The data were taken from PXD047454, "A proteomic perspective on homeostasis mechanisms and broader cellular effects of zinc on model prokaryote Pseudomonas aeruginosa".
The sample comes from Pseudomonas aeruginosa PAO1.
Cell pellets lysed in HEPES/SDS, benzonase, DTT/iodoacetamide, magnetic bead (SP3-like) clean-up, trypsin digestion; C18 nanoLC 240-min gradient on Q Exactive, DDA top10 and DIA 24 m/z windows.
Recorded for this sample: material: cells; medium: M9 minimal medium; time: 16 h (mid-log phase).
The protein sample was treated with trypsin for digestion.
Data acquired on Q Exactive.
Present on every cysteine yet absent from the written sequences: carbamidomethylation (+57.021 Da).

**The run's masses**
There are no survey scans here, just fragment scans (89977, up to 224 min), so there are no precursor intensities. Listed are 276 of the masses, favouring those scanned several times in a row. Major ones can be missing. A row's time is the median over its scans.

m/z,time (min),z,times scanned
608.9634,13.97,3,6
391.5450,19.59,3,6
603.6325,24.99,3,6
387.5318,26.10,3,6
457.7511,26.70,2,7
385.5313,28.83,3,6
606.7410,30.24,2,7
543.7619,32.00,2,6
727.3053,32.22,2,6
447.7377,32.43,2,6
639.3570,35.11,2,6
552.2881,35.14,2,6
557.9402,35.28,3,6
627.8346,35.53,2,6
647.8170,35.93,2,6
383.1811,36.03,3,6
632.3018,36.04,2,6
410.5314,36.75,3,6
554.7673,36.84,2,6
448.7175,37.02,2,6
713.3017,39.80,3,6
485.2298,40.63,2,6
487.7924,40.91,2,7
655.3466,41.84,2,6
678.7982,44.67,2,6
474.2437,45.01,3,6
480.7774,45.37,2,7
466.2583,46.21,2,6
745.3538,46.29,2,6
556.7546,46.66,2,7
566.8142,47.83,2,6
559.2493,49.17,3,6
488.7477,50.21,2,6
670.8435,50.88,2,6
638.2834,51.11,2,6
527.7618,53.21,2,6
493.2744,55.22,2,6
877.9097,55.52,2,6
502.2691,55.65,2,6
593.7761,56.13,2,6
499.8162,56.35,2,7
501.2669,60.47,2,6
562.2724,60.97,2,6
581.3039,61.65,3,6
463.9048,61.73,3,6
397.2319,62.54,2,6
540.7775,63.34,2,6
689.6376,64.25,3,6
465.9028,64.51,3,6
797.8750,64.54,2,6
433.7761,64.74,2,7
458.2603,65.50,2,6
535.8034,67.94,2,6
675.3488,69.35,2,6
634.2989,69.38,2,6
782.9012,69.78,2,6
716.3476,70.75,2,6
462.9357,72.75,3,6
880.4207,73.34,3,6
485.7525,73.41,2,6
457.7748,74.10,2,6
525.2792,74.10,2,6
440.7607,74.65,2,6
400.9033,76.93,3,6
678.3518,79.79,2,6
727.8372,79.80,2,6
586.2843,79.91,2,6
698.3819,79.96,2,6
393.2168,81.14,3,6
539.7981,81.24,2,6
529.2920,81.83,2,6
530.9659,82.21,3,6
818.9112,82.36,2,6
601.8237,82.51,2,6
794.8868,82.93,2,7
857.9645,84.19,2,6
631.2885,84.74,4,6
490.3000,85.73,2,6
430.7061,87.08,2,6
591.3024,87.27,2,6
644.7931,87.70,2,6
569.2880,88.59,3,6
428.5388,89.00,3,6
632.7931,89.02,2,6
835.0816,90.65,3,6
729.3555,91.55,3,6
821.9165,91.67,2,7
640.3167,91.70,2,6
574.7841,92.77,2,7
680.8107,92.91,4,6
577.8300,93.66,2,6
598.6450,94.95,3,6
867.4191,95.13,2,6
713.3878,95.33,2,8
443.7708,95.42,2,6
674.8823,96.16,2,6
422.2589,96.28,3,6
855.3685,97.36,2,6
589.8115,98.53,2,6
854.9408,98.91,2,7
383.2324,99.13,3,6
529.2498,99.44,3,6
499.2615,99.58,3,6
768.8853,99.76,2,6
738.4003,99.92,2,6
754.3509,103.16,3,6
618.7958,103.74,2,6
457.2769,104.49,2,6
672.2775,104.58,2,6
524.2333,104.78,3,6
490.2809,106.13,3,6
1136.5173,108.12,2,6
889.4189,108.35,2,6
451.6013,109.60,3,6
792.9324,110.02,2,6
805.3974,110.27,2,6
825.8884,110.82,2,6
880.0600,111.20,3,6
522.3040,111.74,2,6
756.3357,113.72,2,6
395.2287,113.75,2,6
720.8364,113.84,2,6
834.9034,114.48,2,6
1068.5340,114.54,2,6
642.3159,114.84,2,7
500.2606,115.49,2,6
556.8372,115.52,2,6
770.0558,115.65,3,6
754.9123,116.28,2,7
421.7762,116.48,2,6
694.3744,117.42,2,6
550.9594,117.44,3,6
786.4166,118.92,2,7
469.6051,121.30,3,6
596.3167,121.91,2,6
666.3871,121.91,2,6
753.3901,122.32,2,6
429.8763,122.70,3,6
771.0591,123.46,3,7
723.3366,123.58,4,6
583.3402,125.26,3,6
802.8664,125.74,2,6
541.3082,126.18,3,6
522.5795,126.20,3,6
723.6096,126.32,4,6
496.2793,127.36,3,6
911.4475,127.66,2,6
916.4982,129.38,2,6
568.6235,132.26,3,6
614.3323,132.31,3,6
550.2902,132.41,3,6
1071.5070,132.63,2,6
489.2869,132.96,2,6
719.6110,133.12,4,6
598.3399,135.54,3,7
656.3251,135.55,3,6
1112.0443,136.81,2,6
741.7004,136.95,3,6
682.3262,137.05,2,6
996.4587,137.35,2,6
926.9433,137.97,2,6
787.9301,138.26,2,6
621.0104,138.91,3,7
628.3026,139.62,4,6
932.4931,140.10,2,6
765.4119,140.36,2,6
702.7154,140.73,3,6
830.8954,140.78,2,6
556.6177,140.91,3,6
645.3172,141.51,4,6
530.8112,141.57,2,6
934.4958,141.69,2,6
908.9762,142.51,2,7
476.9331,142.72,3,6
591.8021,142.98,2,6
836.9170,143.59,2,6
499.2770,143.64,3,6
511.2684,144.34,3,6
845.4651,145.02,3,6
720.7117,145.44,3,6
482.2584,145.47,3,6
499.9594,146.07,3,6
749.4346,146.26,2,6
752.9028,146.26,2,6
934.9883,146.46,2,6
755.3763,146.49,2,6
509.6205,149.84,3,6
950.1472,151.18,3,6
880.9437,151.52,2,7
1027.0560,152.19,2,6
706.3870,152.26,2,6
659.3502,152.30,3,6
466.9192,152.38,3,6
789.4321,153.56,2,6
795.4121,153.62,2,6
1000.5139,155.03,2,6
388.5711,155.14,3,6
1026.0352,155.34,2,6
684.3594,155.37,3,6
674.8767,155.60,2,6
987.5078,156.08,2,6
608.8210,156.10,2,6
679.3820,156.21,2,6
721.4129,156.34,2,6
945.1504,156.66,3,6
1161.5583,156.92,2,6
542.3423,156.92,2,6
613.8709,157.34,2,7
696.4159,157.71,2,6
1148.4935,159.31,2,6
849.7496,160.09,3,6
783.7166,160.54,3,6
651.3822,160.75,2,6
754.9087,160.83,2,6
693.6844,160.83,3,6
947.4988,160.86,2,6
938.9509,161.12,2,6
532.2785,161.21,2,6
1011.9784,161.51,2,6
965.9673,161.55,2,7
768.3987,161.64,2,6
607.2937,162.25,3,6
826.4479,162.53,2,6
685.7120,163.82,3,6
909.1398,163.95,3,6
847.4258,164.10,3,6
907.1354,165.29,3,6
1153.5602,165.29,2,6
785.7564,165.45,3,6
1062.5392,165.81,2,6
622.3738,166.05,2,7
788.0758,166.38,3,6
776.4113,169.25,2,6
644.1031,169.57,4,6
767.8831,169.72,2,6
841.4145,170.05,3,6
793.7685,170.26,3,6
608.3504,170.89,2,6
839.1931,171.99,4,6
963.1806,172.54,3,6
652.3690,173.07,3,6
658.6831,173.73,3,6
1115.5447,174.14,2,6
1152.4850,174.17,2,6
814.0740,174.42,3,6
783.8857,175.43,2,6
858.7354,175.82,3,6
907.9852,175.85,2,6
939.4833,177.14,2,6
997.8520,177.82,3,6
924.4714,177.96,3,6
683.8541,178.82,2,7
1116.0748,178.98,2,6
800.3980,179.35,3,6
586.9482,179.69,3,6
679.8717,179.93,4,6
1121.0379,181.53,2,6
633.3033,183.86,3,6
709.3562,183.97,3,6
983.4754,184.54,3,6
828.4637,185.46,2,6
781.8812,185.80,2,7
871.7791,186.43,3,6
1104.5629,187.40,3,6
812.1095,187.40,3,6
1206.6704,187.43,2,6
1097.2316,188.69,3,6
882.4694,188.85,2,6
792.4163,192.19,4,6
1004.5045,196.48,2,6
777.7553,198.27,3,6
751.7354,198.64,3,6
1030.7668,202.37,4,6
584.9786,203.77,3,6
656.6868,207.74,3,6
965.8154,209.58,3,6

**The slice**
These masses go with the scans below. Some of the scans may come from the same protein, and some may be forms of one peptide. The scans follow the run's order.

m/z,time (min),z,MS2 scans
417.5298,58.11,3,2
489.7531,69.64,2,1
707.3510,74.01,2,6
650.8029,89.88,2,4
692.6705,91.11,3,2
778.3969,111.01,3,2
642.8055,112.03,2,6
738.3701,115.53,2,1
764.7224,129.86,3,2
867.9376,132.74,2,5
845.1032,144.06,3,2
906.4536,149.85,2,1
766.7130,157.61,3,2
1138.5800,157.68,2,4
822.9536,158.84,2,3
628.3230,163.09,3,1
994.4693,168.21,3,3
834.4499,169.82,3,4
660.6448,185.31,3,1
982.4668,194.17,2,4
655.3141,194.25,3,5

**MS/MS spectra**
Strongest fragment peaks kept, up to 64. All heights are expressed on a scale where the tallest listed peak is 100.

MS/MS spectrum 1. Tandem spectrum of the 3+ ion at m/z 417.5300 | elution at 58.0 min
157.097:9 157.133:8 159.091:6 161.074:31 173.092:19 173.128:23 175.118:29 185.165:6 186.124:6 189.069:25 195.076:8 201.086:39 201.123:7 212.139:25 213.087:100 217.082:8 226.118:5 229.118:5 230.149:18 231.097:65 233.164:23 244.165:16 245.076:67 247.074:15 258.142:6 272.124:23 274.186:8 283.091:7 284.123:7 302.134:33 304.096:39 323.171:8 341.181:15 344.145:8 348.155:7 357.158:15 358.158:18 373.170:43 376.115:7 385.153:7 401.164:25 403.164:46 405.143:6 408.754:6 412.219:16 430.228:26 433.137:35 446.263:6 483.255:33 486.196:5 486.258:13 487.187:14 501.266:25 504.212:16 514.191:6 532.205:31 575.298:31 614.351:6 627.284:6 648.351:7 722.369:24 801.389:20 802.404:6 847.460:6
Leading candidate: none found

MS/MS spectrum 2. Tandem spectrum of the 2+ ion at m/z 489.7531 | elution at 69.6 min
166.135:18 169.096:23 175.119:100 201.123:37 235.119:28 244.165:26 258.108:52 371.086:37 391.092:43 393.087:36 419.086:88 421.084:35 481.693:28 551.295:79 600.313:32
Leading candidate: AADAVSAFAR 50%
Peak annotations:
y1	175.119
y5	551.295
b3	258.108

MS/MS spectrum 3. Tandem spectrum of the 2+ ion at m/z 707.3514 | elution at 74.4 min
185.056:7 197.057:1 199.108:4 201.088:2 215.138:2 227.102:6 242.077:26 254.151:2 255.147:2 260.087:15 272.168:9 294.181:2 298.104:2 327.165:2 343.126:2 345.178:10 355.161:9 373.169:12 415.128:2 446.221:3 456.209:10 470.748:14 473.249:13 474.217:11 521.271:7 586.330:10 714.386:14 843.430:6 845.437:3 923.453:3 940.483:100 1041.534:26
Leading candidate: DSGLTPEQISNPR 99%
Peak annotations:
y8	940.483
b3-18	242.077
y9	1041.534
b3	260.087
y8^2	470.748
y6	714.386
y4	473.249
b4	373.169
b5	474.217
a4	345.178
b5-18	456.209
y5	586.330
b4-18	355.161
y2	272.168
b2-18	185.056
y9^2	521.271
y7	843.430
internal PE	227.102
internal TP	199.108
b9-18	923.453
a5	446.221
internal LT	215.138
y2-17	255.147

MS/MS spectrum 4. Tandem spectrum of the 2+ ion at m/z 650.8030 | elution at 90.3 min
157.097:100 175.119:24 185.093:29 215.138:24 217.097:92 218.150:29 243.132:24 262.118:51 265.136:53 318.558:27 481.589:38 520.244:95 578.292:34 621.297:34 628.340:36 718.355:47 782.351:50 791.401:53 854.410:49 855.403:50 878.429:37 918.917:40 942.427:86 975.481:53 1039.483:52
Leading candidate: FNPSYAEM(ox)GLR 99%
Peak annotations:
y9^2	520.244
y8	942.427
y7-64	791.401
y9-64	975.481
y9	1039.483
b2	262.118
y7	855.403
y8-64	878.429
y6-64	628.340
y5	621.297
y1	175.119

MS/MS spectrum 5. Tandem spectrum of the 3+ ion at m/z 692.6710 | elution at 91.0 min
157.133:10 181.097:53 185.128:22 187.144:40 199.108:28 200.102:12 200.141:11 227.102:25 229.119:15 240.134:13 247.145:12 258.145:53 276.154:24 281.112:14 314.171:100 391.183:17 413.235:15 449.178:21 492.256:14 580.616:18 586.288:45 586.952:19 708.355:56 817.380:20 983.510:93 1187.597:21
Leading candidate: unassigned

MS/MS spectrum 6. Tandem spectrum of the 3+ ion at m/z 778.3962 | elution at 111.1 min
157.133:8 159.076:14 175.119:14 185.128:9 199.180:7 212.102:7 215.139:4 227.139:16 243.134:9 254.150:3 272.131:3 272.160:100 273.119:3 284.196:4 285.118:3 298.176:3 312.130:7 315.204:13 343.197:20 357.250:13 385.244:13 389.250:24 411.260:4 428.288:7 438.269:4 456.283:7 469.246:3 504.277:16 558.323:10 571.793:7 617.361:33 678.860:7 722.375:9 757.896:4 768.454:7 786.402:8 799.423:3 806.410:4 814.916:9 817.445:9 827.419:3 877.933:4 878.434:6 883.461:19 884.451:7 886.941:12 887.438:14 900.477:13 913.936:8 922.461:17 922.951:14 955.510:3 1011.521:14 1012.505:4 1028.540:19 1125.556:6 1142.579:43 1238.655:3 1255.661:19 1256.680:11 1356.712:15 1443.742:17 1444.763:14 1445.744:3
Leading candidate: no confident match

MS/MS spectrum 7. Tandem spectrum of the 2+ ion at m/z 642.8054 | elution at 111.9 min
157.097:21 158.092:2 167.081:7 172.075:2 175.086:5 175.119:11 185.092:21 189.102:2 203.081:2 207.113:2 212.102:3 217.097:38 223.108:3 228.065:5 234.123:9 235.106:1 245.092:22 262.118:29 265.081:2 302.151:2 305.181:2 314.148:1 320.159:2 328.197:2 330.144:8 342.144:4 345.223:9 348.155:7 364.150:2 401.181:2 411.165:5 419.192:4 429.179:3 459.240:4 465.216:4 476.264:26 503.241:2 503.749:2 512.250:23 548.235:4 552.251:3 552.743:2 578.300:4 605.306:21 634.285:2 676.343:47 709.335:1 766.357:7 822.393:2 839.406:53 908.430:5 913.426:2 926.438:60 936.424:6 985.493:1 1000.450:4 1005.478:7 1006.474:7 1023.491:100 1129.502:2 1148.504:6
Against scan 4, the neutral mass is about 16.00 Da lighter. The peaks in common include that scan's b2 and y1. Shifted by that mass, divided by the ion's charge: scan 4's y5 to 605.306, y7 to 839.406, y8 to 926.438, y9 to 1023.491, y9^2 to 512.250.
Leading candidate: FNPSYAEMGLR 99%
Peak annotations:
y9	1023.491
y8	926.438
y7	839.406
y6	676.343
b2	262.118
y4	476.264
y9^2	512.250
b2-17	245.092
internal PS-28	157.097
internal PS	185.092
y5	605.306
y1	175.119
y3	345.223
a2	234.123
internal PSY-18	330.144
internal PS-18	167.081
y9-18 13C	1006.474
y9-18	1005.478
internal PSY	348.155
y8-18	908.430
internal PSYAE	548.235
y4-17	459.240
internal PSYA	419.192
b3-17	342.144
internal NP	212.102
b4-17	429.179
internal YA-28	207.113
y3-17	328.197
y9-18^2	503.241
y1-17	158.092
internal MGL	302.151
internal YAE	364.150
prec-17^2	634.285
internal YA	235.106

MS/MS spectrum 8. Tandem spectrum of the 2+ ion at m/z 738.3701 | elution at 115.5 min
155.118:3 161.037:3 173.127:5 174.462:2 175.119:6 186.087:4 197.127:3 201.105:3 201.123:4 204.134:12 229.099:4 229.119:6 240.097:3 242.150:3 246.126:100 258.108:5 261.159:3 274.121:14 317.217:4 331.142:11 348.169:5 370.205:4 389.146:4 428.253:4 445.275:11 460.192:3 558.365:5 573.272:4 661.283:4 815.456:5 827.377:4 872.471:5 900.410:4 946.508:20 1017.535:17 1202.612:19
Leading candidate: CIGQAMEQIQLGK 99%
Peak annotations:
a2	246.126
y8	946.508
y11	1202.612
y9	1017.535
b2	274.121
y2	204.134
b3	331.142
y4	445.275
internal EQ	258.108
y7	815.456
y5	558.365
internal GQ	186.087
y3	317.217
internal MEQ	389.146
y4-17	428.253
b6	661.283
internal QIQ	370.205
internal EQ-18	240.097
internal QI	242.150

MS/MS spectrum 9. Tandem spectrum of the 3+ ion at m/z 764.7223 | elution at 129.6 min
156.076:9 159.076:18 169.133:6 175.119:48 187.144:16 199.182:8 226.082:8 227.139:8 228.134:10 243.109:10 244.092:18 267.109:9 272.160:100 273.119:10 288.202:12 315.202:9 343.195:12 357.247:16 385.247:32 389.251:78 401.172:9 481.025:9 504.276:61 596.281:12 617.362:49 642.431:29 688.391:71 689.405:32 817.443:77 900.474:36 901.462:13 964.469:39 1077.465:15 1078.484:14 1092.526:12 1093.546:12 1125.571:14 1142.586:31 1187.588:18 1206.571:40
Leading candidate: TGLIAGSGGASTLNQM(ox)EAIDTLR 99%
Peak annotations:
b3	272.160
y3	389.251
y7	817.443
y6	688.391
y4	504.276
y5	617.362
y1	175.119
y10	1206.571
y8	964.469
y8-64	900.474
b4	385.247
b2	159.076
a4	357.247
y9	1092.526
y2	288.202
internal LN	228.134
internal NQ	243.109
internal AGSG	273.119

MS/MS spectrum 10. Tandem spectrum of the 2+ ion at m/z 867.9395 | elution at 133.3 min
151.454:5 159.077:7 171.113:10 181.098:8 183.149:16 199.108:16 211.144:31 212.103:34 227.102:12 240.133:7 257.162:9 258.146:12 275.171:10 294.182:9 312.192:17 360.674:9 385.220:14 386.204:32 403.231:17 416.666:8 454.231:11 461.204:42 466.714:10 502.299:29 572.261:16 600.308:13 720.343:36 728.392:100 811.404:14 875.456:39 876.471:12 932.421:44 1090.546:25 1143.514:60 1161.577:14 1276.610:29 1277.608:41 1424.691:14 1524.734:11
Leading candidate: LPTFDASQFPEVQQK 99%
Peak annotations:
y6	728.392
internal PTFD	461.204
y11 13C	1277.608
y7	875.456
y3-17	386.204
b2	211.144
y4	502.299
y11	1276.610
y9	1090.546
y3	403.231
b3	312.192
a2	183.149
internal PT	199.108
y10	1161.577
y14^2	811.404
y3-18	385.220
internal PE	227.102
y2-17	258.146
y13	1524.734
internal PEVQ	454.231
internal PT-28	171.113
y2	275.171
b3-18	294.182
y2-18	257.162
internal PT-18	181.098
internal AS	159.077

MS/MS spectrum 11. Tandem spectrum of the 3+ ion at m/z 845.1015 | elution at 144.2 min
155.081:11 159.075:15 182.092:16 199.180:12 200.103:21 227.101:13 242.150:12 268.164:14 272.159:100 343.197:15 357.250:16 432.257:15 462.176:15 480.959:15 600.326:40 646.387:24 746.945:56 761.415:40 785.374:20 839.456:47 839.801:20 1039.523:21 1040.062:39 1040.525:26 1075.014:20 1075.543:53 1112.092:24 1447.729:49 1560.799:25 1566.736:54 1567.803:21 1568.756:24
Relative to scan 9, this peptide measures about 241.14 Da heavier. Recurring here: that scan's b2 and b3. Shifted by that mass: that scan's y10 to 1447.729 (y12 here).
Leading candidate: TGLIAGSGGASTLNQMEAIDTLREK 90%
Peak annotations:
b3	272.159
y12	1447.729
b7	600.326
y6	761.415
y13	1560.799
y5	646.387
y20^2	1039.523
y21^2	1075.014
b2	159.075
y3	432.257
internal IAG	242.150

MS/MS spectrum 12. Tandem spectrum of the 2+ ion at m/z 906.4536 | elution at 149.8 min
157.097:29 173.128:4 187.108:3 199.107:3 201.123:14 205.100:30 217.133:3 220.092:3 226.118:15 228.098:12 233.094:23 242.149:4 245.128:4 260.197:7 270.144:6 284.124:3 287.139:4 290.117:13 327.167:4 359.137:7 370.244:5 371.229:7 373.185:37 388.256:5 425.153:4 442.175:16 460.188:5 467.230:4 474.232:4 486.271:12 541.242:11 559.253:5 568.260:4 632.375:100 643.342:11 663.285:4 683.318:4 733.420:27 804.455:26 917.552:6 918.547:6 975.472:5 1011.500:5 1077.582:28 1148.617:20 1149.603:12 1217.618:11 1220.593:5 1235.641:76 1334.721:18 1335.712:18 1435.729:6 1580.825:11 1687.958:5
Leading candidate: TMGSTVSACLATPFQIK 99%
Peak annotations:
y5	632.375
y11	1235.641
internal PFQ	373.185
a2	205.100
y9	1077.582
y6	733.420
y7	804.455
b2	233.094
y10	1148.617
y12	1334.721
internal TV	201.123
b3	290.117
internal PFQI	486.271
y11-18	1217.618
b4-18	359.137
y3-17	371.229
y2	260.197
y8 13C	918.547
internal ATP	270.144
y8	917.552
y3-18	370.244
b6-18	559.253
b5-18	460.188
y3	388.256
internal TV-28	173.128
internal QI	242.149
internal PF	245.128
internal TPFQ	474.232
internal PF-28	217.133
internal VS	187.108
internal TP	199.107

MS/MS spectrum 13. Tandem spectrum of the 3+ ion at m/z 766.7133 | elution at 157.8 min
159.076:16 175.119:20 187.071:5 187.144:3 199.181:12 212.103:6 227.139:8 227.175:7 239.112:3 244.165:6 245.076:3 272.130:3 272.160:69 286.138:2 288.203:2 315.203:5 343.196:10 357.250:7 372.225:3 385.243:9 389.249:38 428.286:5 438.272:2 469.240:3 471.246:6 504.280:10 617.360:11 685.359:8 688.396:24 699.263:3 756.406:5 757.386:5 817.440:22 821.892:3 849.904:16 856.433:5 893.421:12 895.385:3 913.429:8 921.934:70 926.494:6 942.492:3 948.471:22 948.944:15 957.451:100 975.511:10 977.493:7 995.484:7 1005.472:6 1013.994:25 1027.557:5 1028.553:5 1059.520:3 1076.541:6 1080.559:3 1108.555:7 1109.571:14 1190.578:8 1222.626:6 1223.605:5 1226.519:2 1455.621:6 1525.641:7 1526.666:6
Leading candidate: no confident match

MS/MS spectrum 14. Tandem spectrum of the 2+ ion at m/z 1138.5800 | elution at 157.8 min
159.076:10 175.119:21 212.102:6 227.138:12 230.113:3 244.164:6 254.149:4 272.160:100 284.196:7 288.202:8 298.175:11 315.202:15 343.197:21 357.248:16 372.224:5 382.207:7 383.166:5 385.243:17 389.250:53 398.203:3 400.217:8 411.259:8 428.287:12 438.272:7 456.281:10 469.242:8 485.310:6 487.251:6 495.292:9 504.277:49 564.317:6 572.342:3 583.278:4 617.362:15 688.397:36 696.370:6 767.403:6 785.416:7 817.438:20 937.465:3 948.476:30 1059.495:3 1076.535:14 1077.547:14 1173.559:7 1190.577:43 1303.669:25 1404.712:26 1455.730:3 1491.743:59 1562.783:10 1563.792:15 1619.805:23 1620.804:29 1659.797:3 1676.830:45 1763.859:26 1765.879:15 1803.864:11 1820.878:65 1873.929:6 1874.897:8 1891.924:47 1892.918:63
Relative to scan 9, the neutral mass is about 16.00 Da lighter. The peaks in common include that scan's b4, y1, y2, y3, y4, y5, y6 and y7. Moved by the same mass: scan 9's y8 to 948.476, y9 to 1076.535, y10 to 1190.577.
Leading candidate: TGLIAGSGGASTLNQMEAIDTLR 99%
Peak annotations:
b3	272.160
y18	1820.878
y19 13C	1892.918
y13	1491.743
y3	389.250
y4	504.277
y19	1891.924
y16	1676.830
y10	1190.577
y6	688.397
y8	948.476
y15 13C	1620.804
y12	1404.712
y17	1763.859
y11	1303.669
y15	1619.805
y1	175.119
y7	817.438
b4	385.243
a4	357.248
y5	617.362
y14 13C	1563.792
y9 13C	1077.547
y9	1076.535
a5	428.287
y18-17	1803.864
b2	159.076
b5	456.281
y14	1562.783
b6-18	495.292
y2	288.202
y19-17	1874.897
internal GLI	284.196
b5-18	438.272
b10	785.416
y10-17	1173.559
b10-18	767.403
y4-17	487.251
b9-18	696.370
a3	244.164
y3-17	372.224
b3-18	254.149
b18	1659.797

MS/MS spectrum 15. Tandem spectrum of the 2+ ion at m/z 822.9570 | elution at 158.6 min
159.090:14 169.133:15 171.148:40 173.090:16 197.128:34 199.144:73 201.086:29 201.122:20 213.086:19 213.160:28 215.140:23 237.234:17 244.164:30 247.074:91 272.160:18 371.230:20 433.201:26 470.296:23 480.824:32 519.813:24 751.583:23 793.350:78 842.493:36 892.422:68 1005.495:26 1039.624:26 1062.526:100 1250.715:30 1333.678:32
Leading candidate: VVITGLGIVSCLGNDK 90%
Peak annotations:
y10	1062.526
y7	793.350
b2	199.144
y8	892.422
a2	171.148
internal IT-18	197.128
y13	1333.678
internal VI	213.160
y9	1005.495
y4	433.201
internal IT	215.140
b5	470.296
internal VITG	371.230
internal ITG	272.160

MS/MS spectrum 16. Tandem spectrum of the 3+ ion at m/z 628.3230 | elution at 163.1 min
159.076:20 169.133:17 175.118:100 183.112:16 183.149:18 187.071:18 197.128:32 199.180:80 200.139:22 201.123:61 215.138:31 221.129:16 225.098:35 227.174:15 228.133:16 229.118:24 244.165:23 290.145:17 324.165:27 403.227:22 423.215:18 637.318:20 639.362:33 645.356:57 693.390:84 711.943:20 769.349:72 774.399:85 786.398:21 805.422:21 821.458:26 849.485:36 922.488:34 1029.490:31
Leading candidate: SHVSGSVDLNLEELIDR 99%
Peak annotations:
y1	175.118
y6	774.399
b8	769.349
y5	645.356
b2	225.098
b3	324.165
y3	403.227
y2	290.145

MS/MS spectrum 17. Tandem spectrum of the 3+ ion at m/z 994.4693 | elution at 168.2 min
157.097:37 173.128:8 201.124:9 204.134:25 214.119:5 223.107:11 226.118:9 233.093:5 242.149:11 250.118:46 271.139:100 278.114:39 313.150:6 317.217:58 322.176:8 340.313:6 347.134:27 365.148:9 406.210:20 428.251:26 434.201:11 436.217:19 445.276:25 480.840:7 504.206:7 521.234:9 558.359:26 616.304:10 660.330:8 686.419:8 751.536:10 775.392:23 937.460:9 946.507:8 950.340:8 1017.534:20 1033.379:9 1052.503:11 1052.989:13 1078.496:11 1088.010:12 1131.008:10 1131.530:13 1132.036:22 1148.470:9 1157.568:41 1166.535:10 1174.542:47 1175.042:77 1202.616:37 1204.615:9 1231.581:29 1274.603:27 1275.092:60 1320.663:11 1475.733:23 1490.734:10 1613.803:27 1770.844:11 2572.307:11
Against scan 8, this peptide measures about 1505.66 Da heavier. Shared peaks include scan 8's y2, y3, y4, y5, y8, y9 and y11.
Leading candidate: GVNYSISSACATSAHCIGQAMEQIQLGK 99%
Peak annotations:
b3	271.139
y22^2 13C	1175.042
y3	317.217
y22^2	1174.542
internal NY-28	250.118
internal NY	278.114
y11	1202.616
b2	157.097
y24^2	1274.603
y5	558.359
y4-17	428.251
y2	204.134
y4	445.276
y13	1475.733
a4	406.210
y9	1017.534
y20-18^2	1078.496
b4	434.201
internal QI	242.149
y16	1770.844
b6-18	616.304
b5	521.234
internal SI	201.124
y6	686.419
y8	946.507
internal SI-28	173.128
b5-17	504.206
internal VN	214.119

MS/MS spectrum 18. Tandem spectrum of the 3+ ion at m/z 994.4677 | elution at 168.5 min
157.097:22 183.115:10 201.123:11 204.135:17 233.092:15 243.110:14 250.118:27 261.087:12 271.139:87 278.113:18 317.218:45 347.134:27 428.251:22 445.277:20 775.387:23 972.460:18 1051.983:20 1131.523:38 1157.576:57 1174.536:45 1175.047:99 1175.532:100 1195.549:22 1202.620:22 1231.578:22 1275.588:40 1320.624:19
Same precursor as scan 17 and at about the same time. Recurring here: scan 17's b2, b3, y2, y3, y4, y11 and y22^2.
Leading candidate: GVNYSISSACATSAHCIGQAMEQIQLGK 90%
Peak annotations:
y22^2 13C	1175.047
b3	271.139
y3	317.218
y22^2	1174.536
y4-17	428.251
y11	1202.620
b2	157.097
y19^2	1051.983
y4	445.277
y2	204.135

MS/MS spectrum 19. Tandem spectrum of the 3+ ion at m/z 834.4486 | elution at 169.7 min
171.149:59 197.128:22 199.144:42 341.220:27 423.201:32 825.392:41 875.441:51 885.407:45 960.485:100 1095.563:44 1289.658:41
Leading candidate: VVITGLGIVSCLGNDKDTVSANLR 60%
Peak annotations:
a2	171.149
y8	875.441
y21^2	1095.563
b2	199.144
y15^2	825.392
y12	1289.658
internal GLGI	341.220

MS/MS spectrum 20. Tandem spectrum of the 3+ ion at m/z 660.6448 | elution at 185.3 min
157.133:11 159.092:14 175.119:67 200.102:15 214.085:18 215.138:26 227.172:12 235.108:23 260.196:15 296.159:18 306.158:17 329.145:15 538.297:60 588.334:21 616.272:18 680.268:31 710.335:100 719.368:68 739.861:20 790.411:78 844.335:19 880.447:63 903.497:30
Leading candidate: FM(ox)GDAAAYAYLAMEQAIK 90%
Peak annotations:
y7	790.411
y6	719.368
b7	680.268
y8	903.497
y5	588.334
b7-64	616.272
y2	260.196
internal EQA	329.145

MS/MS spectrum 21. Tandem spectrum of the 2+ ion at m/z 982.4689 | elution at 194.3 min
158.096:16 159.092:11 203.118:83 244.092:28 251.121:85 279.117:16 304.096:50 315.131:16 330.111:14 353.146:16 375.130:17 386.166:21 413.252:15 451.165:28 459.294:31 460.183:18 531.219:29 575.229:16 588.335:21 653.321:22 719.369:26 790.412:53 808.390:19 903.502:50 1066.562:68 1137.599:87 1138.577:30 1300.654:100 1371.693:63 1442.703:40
Compared with scan 20, the neutral mass is about 15.99 Da lighter. The peaks in common include scan 20's y5, y6, y7 and y8.
Leading candidate: FMGDAAAYAYLAMEQAIK 99%
Peak annotations:
y11	1300.654
y10	1137.599
a2	251.121
y9	1066.562
y12	1371.693
y7	790.412
y8	903.502
internal MGD	304.096
y4	459.294
internal GDA	244.092
b4	451.165
y6	719.369
y5	588.335
internal AMEQ	460.183
internal MGDA	375.130
internal GDAA	315.131
b6-18	575.229
b2	279.117

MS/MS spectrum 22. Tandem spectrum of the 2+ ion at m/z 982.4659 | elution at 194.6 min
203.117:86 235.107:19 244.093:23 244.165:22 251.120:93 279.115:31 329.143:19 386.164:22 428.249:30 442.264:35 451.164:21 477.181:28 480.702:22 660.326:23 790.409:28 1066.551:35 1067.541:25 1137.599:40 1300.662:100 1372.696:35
The same precursor as scan 21 and at about the same time. Shared peaks include that scan's b2, b4, y7, y9, y10 and y11.
Leading candidate: FMGDAAAYAYLAMEQAIK 90%
Peak annotations:
y11	1300.662
a2	251.120
y10	1137.599
y4-17	442.264
y9	1066.551
b2	279.115
y7	790.409
internal GDA	244.093
b4	451.164
internal AY	235.107
internal EQA	329.143

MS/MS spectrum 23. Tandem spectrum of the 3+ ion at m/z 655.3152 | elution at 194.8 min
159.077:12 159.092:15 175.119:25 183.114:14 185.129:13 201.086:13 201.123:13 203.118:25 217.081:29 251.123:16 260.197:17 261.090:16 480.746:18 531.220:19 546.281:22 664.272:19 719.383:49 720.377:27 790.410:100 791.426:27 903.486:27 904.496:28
The same neutral mass as scan 21, at another charge and at about the same time. Recurring here: that scan's y6, y7 and y8.
Leading candidate: FMGDAAAYAYLAMEQAIK 90%
Peak annotations:
y7	790.410
y6	719.383
y8 13C	904.496
y8	903.486
b7	664.272
y2	260.197
internal ME	261.090
a2	251.123
internal LA	185.129

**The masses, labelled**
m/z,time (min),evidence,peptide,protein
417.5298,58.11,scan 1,not assigned,-
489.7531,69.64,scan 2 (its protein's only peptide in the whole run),AADAVSAFAR (uncertain),"Aminotransferase class V domain-containing protein (Q9HZP0), if the peptide is right (rests on one peptide)"
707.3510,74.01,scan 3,DSGLTPEQISNPR,fabB
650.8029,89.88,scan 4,FNPSYAEM(ox)GLR,fabB
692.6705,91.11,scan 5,not assigned,-
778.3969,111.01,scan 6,not assigned,-
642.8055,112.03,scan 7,FNPSYAEMGLR,fabB
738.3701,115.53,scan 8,CIGQAMEQIQLGK,fabB
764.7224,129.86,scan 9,TGLIAGSGGASTLNQM(ox)EAIDTLR,fabB
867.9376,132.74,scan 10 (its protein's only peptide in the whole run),LPTFDASQFPEVQQK,Probable amino acid permease (Q9HXZ0) (rests on one peptide)
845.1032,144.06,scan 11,TGLIAGSGGASTLNQMEAIDTLREK,fabB
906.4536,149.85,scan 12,TMGSTVSACLATPFQIK,fabB
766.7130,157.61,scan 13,not assigned,-
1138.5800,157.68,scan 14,TGLIAGSGGASTLNQMEAIDTLR,fabB
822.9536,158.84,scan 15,VVITGLGIVSCLGNDK,fabB
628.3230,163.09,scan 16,SHVSGSVDLNLEELIDR,fabB
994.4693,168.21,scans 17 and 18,GVNYSISSACATSAHCIGQAMEQIQLGK,fabB
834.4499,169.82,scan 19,VVITGLGIVSCLGNDKDTVSANLR (uncertain),"fabB, if the peptide is right"
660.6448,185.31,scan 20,FM(ox)GDAAAYAYLAMEQAIK,fabB
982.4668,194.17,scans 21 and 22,FMGDAAAYAYLAMEQAIK,fabB
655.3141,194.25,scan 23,FMGDAAAYAYLAMEQAIK,fabB

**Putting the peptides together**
- Scans 3, 4, 7, 8, 9, 11, 12, 14, 15, 16, 17, 18, 20, 21, 22 and 23: 10 peptides of 3-oxoacyl-[acyl-carrier-protein] synthase 1 (fabB, Q02K94). These scans cover residues 4-19, 35-62, 67-122 and 135-179 of its 405 residues. Scan 19 may belong here too.